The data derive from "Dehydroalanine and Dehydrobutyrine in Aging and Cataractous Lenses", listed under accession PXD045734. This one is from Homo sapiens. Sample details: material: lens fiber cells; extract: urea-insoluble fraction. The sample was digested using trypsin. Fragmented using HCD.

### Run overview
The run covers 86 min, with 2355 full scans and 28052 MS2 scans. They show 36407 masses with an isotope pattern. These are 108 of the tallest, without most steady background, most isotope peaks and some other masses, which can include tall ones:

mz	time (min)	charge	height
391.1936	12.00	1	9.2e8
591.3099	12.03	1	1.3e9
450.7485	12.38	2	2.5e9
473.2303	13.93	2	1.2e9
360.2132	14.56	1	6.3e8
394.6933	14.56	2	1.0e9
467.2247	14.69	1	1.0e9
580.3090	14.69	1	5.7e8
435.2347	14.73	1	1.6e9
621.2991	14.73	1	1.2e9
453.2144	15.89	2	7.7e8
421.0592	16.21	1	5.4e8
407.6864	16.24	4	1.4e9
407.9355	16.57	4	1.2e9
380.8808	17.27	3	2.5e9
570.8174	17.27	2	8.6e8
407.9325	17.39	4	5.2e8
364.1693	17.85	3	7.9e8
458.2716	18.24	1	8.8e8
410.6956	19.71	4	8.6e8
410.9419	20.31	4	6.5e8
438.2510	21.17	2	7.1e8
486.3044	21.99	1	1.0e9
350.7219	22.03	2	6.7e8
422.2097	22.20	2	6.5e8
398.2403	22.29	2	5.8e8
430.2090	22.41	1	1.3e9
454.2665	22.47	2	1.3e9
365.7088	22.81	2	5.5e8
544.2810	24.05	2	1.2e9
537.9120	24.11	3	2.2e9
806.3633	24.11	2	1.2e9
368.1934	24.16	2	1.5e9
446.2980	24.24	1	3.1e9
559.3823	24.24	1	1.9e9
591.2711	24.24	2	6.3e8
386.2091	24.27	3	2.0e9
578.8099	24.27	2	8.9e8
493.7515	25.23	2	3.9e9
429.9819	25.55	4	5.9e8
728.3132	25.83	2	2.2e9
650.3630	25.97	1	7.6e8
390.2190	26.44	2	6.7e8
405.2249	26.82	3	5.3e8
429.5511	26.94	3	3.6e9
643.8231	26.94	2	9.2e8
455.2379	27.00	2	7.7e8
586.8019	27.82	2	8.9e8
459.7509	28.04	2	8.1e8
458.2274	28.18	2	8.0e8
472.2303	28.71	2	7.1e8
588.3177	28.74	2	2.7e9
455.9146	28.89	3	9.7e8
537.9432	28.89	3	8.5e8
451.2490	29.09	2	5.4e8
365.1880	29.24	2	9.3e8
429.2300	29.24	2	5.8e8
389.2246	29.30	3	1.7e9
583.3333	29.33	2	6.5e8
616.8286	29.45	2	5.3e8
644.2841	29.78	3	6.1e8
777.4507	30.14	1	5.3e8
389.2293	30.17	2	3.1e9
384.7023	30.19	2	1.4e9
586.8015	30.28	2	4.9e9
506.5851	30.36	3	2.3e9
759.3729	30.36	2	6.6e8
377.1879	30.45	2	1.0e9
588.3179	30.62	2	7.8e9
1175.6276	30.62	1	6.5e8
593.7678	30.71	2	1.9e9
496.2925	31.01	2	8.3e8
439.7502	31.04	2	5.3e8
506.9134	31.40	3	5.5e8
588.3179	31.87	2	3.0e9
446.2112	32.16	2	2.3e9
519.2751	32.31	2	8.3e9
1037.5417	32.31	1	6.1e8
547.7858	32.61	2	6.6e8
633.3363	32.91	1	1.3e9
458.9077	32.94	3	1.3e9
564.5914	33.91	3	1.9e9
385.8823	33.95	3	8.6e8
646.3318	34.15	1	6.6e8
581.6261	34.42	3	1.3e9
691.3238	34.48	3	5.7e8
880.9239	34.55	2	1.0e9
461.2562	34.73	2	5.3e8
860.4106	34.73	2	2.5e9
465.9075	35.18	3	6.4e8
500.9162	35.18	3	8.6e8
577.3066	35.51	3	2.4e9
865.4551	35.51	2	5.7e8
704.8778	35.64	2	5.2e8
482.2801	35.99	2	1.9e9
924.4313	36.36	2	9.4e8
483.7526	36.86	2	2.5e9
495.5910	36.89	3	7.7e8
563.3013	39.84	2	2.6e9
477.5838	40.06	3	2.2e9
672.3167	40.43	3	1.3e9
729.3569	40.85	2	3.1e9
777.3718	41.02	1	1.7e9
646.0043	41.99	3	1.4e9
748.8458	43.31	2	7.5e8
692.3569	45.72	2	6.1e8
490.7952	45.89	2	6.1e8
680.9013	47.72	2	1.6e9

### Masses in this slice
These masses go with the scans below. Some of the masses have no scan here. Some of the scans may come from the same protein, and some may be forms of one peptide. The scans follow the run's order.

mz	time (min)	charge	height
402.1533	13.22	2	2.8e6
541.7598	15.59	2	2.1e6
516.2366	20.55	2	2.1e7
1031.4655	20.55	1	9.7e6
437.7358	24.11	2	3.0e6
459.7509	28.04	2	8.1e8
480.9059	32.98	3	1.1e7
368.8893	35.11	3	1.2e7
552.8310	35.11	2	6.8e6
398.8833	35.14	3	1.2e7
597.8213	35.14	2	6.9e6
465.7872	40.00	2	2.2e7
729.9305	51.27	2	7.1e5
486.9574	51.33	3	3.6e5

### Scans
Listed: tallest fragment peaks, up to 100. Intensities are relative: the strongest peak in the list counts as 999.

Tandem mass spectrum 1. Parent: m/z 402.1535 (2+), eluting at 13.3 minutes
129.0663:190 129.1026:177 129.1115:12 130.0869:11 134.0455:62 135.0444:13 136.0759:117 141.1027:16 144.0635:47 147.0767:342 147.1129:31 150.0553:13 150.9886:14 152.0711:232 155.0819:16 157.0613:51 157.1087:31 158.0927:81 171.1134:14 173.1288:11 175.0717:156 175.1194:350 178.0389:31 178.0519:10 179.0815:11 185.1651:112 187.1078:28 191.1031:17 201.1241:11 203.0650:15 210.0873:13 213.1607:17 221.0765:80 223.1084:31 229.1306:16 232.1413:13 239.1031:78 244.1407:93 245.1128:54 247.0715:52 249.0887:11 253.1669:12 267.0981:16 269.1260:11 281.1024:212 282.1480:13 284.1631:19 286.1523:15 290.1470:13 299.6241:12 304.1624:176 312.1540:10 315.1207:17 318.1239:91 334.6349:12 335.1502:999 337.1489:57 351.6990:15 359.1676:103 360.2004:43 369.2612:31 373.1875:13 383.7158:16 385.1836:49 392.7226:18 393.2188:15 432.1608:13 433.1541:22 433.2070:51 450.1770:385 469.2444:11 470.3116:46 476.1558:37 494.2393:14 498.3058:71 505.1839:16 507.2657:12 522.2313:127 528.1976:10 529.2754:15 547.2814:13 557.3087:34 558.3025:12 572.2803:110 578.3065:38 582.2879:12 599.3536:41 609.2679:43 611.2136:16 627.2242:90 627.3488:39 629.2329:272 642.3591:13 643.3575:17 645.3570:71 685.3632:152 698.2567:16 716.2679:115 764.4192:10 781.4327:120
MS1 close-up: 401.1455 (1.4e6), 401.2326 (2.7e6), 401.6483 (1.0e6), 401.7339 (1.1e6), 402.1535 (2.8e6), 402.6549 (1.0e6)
Fragment assignments: nothing assigned
Plausible peptides: no confident match

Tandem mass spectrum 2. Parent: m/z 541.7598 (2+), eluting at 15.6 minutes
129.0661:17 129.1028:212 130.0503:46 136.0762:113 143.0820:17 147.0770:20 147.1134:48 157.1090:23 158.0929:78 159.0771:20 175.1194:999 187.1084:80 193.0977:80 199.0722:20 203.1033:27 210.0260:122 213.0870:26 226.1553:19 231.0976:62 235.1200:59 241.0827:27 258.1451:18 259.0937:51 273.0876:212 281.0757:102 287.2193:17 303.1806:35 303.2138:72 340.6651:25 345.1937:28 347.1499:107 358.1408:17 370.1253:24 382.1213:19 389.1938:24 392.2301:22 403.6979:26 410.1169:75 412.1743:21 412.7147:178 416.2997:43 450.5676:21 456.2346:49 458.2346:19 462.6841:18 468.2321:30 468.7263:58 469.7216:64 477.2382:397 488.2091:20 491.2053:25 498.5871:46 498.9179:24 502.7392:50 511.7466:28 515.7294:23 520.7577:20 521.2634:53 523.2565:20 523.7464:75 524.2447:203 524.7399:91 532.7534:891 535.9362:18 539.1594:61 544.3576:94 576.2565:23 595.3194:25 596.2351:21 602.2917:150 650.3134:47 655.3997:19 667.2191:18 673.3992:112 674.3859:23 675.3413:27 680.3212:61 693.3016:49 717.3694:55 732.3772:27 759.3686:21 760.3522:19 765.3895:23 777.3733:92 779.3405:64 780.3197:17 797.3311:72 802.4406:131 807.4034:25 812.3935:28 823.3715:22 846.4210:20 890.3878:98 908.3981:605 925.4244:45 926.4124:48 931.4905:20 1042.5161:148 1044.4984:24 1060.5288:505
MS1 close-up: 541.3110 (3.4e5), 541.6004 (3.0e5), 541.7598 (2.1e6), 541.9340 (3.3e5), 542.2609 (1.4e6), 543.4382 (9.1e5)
Fragment assignments: 157.1090 y1-H2O+, 158.0929 y1-NH3+, 175.1194 y1+, 231.0976 EE-CO internal, 241.0827 EE-H2O internal, 259.0937 EE internal, 281.0757 b2+, 303.2138 y2+, 382.1213 a3+, 410.1169 b3+, 416.2997 y3+, 532.7534 precursor-H2O++, 539.1594 b4+, 544.3576 y4+, 667.2191 b5+, 673.3992 y5+, 802.4406 y6+, 890.3878 b7-H2O+, 908.3981 b7+, 931.4905 y7+
Plausible peptides: {"EEEEQLKR with a sodium ion in place of a proton (+21.982 Da) (unlocalised)": "90%"}

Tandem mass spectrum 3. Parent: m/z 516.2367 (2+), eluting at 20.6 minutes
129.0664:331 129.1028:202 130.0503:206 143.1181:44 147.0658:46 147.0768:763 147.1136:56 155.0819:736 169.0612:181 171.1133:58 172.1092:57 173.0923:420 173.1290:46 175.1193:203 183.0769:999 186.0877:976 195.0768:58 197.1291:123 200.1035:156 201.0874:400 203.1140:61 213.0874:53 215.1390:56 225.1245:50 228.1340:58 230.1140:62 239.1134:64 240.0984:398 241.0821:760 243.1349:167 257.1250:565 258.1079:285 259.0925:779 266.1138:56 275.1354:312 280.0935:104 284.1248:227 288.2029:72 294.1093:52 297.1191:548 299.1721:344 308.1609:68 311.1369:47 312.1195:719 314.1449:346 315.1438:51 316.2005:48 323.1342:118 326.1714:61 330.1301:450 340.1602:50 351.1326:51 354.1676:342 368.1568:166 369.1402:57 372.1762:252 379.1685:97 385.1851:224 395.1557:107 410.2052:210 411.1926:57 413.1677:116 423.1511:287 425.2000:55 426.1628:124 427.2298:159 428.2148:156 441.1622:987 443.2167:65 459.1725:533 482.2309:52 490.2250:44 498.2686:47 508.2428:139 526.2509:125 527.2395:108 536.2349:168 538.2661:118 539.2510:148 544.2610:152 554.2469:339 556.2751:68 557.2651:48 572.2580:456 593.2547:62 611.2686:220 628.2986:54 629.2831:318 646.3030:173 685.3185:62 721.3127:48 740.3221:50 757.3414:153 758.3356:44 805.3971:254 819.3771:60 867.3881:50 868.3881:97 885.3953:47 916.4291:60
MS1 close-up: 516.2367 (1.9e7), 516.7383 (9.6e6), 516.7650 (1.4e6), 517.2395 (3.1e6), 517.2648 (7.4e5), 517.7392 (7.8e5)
Fragment assignments: 129.0664 y2-H2O+, 147.0768 y2+, 173.0923 a2+, 183.0769 b2-H2O+, 201.0874 b2+, 257.1250 y3-H2O+, 258.1079 y3-NH3+, 275.1354 y3+, 299.1721 LGQ internal, 312.1195 b3-H2O+, 314.1449 GQQ internal, 330.1301 b3+, 354.1676 EEL-H2O internal, 372.1762 EEL internal, 385.1851 y4-H2O+, 427.2298 LGQQ internal, 428.2148 ELGQ internal, 441.1622 b4-H2O+, 443.2167 AEEL internal, 459.1725 b4+, 544.2610 a5+, 554.2469 b5-H2O+, 556.2751 y6-NH3+, 572.2580 b5+, 611.2686 b6-H2O+, 629.2831 b6+, 685.3185 y7-NH3+, 757.3414 b7+, 867.3881 b8-H2O+, 885.3953 b8+
Plausible peptides: {"EAEELGQQAG": "99%"}

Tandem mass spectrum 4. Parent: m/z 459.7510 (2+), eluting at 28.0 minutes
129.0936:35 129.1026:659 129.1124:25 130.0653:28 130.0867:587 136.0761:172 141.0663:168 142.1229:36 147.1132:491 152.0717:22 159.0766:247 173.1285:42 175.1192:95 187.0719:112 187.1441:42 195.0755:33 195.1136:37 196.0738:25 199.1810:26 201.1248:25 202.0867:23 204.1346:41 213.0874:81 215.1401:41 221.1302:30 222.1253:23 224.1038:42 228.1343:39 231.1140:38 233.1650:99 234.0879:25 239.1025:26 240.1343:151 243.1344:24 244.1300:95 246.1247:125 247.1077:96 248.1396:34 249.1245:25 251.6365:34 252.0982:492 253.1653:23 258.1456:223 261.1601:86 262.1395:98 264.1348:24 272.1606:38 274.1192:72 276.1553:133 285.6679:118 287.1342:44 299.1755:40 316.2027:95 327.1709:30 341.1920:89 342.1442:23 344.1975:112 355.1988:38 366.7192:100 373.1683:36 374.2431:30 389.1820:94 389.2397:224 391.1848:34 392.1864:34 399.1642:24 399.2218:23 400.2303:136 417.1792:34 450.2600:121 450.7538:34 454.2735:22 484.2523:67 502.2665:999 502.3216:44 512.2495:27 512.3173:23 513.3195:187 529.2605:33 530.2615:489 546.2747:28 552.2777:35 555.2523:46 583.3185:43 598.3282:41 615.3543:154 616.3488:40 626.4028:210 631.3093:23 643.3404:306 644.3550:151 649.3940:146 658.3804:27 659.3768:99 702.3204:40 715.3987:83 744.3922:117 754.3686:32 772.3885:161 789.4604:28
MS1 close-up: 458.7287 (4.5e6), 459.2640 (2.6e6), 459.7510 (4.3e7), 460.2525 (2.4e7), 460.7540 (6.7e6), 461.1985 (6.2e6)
Fragment assignments: 129.1026 y1-H2O+, 130.0867 y1-NH3+, 147.1132 y1+, 258.1456 y2-H2O+, 276.1553 y2+, 389.1820 a4+, 389.2397 y3+, 399.1642 b4-H2O+, 417.1792 b4+, 502.2665 a5+, 502.3216 y4+, 512.2495 b5-H2O+, 530.2615 b5+, 615.3543 a6+, 643.3404 b6+, 744.3922 a7+, 754.3686 b7-H2O+, 772.3885 b7+
Plausible peptides: {"M[Oxidation]APTLLQ[Deamidated]K": "85%"}

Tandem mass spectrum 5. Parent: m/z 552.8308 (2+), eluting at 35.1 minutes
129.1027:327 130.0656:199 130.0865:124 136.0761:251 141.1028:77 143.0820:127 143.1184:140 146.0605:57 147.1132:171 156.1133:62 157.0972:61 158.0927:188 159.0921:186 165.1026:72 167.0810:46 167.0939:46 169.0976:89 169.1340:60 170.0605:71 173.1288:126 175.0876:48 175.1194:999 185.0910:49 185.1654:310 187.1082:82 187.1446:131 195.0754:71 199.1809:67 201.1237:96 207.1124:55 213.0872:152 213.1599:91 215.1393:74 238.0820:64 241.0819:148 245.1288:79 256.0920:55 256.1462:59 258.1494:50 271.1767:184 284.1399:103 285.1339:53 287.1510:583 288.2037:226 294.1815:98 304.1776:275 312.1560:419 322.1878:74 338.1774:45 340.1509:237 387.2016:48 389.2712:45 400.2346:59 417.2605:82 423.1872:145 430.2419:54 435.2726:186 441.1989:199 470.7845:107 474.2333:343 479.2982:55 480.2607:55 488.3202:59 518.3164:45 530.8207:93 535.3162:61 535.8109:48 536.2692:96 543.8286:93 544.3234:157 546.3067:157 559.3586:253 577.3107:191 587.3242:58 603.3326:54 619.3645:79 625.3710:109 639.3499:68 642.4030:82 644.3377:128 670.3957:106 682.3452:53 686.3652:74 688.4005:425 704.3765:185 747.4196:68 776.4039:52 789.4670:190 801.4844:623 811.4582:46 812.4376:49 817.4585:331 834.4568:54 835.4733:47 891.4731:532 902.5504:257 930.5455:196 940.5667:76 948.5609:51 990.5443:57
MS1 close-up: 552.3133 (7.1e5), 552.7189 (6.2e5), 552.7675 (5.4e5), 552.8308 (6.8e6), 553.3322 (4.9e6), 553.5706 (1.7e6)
Fragment assignments: 158.0927 y1-NH3+, 175.1194 y1+, 271.1767 y2-NH3+, 287.1510 b2-NH3+, 288.2037 y2+, 304.1776 b2+, 389.2712 a3+, 400.2346 b3-NH3+, 417.2605 b3+, 470.7845 y8-NH3++, 479.2982 y8++, 543.8286 precursor-H2O++, 544.3234 precursor-NH3++, 546.3067 b4+, 559.3586 y5+, 603.3326 b5+, 670.3957 y6-H2O+, 686.3652 b6-H2O+, 688.4005 y6+, 704.3765 b6+, 789.4670 a7+, 801.4844 y7+, 817.4585 b7+, 902.5504 a8+, 930.5455 b8+, 940.5667 y8-NH3+
Plausible peptides: {"FRLEGTLLR": "99%"}

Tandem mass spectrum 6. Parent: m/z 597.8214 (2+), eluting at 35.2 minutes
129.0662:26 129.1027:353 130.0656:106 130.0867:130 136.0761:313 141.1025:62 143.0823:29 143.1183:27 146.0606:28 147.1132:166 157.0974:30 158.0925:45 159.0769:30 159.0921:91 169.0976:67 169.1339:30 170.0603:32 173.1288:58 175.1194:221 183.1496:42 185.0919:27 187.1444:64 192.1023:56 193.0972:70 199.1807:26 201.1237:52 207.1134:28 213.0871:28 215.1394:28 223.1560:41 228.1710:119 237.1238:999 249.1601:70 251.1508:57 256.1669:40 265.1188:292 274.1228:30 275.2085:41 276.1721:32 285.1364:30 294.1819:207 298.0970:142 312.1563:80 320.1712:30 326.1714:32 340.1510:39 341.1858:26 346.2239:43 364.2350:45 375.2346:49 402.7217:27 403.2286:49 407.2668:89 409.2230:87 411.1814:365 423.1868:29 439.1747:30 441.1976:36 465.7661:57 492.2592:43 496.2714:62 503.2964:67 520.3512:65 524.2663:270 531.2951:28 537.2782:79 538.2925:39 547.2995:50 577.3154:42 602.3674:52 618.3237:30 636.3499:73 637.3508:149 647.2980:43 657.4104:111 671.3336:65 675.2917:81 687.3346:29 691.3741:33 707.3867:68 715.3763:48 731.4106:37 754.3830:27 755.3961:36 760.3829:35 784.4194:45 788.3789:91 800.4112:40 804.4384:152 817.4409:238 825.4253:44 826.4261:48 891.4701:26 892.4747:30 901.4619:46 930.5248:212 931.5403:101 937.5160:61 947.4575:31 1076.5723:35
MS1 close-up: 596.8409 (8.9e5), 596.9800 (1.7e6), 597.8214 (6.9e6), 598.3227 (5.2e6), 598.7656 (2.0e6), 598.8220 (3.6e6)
Fragment assignments: 129.1027 y1-H2O+, 130.0867 y1-NH3+, 136.0761 imm Y, 147.1132 y1+, 237.1238 a2+, 265.1188 b2+, 276.1721 y2-H2O+, 294.1819 y2+, 364.2350 HII internal, 407.2668 y3+, 409.2230 y6++, 411.1814 IC[Carbamidomethyl]H internal, 465.7661 y7++, 520.3512 y4+, 524.2663 IC[Carbamidomethyl]HI internal, 547.2995 y8++, 647.2980 a5+, 657.4104 y5+, 675.2917 b5+, 760.3829 a6+, 788.3789 b6+, 800.4112 y6-NH3+, 817.4409 y6+, 901.4619 b7+, 930.5248 y7+, 1076.5723 y8-NH3+
Plausible peptides: {"TYIC[Carbamidomethyl]HIIFK": "99%"}

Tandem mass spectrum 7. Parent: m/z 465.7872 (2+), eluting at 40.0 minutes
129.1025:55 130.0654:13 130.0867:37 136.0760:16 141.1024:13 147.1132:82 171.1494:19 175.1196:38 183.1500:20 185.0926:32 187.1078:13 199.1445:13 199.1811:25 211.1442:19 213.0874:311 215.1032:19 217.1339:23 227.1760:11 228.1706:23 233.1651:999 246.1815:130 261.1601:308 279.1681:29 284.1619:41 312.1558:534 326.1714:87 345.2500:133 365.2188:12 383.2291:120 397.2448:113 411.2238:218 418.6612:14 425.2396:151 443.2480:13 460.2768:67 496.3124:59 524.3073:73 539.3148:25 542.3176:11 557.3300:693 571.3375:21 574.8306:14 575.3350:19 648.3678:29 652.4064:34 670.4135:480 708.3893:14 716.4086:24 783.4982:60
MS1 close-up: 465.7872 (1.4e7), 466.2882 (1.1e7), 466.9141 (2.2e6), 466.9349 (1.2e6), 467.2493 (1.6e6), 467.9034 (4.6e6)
Fragment assignments: 129.1025 y1-H2O+, 130.0867 y1-NH3+, 147.1132 y1+, 171.1494 VV-CO internal, 183.1500 IP-CO internal, 185.0926 PN[Deamidated]-CO internal, 187.1078 N[Deamidated]V-CO internal, 199.1445 VV internal, 199.1811 II-CO internal, 211.1442 IP internal, 213.0874 PN[Deamidated] internal, 215.1032 N[Deamidated]V internal, 227.1760 II internal, 228.1706 y2-H2O+, 233.1651 a2+, 246.1815 y2+, 261.1601 b2+, 279.1681 y5++, 312.1558 PN[Deamidated]V internal, 326.1714 IPN[Deamidated] internal, 345.2500 y3+, 411.2238 PN[Deamidated]VV internal, 425.2396 IPN[Deamidated]V internal, 443.2480 y4-NH3+, 460.2768 y4+, 557.3300 y5+, 670.4135 y6+, 783.4982 y7+
Plausible peptides: {"FIIPN[Deamidated]VVK": "99%"}

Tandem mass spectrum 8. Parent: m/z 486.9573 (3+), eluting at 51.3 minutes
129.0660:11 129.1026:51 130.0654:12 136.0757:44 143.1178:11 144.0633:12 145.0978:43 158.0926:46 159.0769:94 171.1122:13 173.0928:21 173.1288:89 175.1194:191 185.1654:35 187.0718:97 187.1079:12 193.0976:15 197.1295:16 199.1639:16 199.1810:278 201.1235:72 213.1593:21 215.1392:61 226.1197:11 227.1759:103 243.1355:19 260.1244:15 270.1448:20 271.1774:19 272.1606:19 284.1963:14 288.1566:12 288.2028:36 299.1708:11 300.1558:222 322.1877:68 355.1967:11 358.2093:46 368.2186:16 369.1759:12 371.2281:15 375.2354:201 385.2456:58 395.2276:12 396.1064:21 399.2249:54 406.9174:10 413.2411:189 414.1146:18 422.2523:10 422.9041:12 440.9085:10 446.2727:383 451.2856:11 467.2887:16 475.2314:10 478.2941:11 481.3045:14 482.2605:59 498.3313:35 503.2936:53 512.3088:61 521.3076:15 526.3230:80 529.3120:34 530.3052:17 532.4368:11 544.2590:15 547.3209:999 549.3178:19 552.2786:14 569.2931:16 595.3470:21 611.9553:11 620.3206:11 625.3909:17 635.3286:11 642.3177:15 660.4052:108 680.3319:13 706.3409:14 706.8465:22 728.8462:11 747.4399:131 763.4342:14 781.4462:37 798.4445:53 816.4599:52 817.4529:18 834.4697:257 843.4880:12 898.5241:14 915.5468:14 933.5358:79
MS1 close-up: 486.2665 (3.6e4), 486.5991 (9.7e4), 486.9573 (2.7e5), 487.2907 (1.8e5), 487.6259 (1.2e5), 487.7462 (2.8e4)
Fragment assignments: 143.1178 IG-CO internal, 145.0978 TA-CO internal, 158.0926 y1-NH3+, 159.0769 AS internal, 171.1122 IG internal, 173.0928 TA internal, 173.1288 SI-CO internal, 175.1194 y1+, 185.1654 IV-CO internal, 187.0718 GQ[Deamidated] internal, 187.1079 VS internal, 197.1295 IT-H2O internal, 199.1810 a2+, 201.1235 SI internal, 213.1593 IV internal, 215.1392 IT internal, 227.1759 b2+, 243.1355 Q[Deamidated]I internal, 260.1244 TAS internal, 270.1448 SSI-H2O internal, 271.1774 y2-NH3+, 272.1606 ASL internal, 284.1963 b3+, 288.1566 SSI internal, 288.2028 y2+, 300.1558 IGQ[Deamidated] internal, 358.2093 y3-NH3+, 375.2354 y3+, 385.2456 a4+, 395.2276 b4-H2O+, 399.2249 GQ[Deamidated]IV internal, 413.2411 b4+, 446.2727 y4+, 498.3313 a5+, 526.3230 b5+, 529.3120 y5-H2O+, 547.3209 y5+, 625.3909 b6+, 660.4052 y6+, 747.4399 y7+, 781.4462 b8-H2O+, 816.4599 y8-H2O+, 834.4697 y8+, 933.5358 y9+
Plausible peptides: {"LIGQ[Deamidated]IVSSITASLR": "99%"}

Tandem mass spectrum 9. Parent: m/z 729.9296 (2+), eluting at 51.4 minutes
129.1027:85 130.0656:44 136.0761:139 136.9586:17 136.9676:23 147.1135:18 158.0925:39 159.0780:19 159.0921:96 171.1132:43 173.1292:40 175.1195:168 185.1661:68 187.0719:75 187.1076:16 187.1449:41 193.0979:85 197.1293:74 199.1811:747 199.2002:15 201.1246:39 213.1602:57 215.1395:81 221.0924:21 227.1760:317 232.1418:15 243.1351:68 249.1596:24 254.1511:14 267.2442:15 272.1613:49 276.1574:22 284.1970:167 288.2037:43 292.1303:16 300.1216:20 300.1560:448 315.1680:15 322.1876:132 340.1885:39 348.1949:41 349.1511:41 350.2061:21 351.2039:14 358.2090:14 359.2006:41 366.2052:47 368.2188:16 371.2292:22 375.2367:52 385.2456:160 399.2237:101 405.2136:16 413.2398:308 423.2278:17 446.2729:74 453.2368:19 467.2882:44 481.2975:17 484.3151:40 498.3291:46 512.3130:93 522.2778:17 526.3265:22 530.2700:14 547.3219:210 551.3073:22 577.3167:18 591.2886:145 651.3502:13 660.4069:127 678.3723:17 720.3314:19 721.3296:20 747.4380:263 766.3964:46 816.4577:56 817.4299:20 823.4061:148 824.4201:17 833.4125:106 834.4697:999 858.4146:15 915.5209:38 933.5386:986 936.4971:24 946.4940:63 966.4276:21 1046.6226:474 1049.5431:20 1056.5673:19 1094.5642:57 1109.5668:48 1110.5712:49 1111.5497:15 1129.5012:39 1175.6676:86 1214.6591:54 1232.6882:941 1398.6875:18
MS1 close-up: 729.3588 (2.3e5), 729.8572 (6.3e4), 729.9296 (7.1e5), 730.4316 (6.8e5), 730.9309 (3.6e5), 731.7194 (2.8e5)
Same neutral mass as scan 8, in a different charge state and at about the same time. Recurring here: scan 8's y2+, y3+, y4+, y5+, y6+, y7+, y8+ and y9+.
Fragment assignments: 158.0925 y1-NH3+, 159.0780 AS internal, 171.1132 IG internal, 173.1292 SI-CO internal, 175.1195 y1+, 185.1661 IV-CO internal, 187.0719 GQ[Deamidated] internal, 187.1076 VS internal, 187.1449 IT-CO internal, 197.1293 IT-H2O internal, 199.1811 a2+, 201.1246 SI internal, 213.1602 IV internal, 215.1395 IT internal, 227.1760 b2+, 243.1351 Q[Deamidated]I internal, 254.1511 ASL-H2O internal, 272.1613 ASL internal, 284.1970 b3+, 288.2037 y2+, 300.1560 IGQ[Deamidated] internal, 358.2090 y3-NH3+, 375.2367 y3+, 385.2456 a4+, 399.2237 GQ[Deamidated]IV internal, 413.2398 b4+, 446.2729 y4+, 498.3291 a5+, 526.3265 b5+, 547.3219 y5+, 660.4069 y6+, 747.4380 y7+, 816.4577 y8-H2O+, 834.4697 y8+, 915.5209 y9-H2O+, 933.5386 y9+, 1046.6226 y10+, 1175.6676 y11+, 1232.6882 y12+
Plausible peptides: {"LIGQ[Deamidated]IVSSITASLR": "99%"}

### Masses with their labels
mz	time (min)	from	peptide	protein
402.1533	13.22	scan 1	unlabelled	-
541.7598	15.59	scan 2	EEEEQLKR, carrying a sodium ion in place of a proton (+21.982 Da) at an undetermined site	GJA3
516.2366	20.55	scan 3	EAEELGQQAG	GJA8
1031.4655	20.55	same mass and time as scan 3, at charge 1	EAEELGQQAG	GJA8
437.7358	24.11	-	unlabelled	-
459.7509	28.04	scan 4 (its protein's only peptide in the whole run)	M[Oxidation]APTLLQ[Deamidated]K	FNIP2 (rests on one peptide)
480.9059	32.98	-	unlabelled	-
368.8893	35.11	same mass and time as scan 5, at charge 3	FRLEGTLLR	GJA8
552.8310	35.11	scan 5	FRLEGTLLR	GJA8
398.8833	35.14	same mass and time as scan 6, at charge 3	TYIC[Carbamidomethyl]HIIFK	GJA8
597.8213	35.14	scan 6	TYIC[Carbamidomethyl]HIIFK	GJA8
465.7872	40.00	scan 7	FIIPN[Deamidated]VVK	LDHA
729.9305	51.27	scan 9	LIGQ[Deamidated]IVSSITASLR	TUBA1A (or a close relative)
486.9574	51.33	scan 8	LIGQ[Deamidated]IVSSITASLR	TUBA1A (or a close relative)

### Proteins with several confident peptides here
- Scans 3, 5 and 6: 3 peptides of Gap junction alpha-8 protein (GJA8, P48165). These scans cover residues 110-119 and 141-158 of its 433 residues.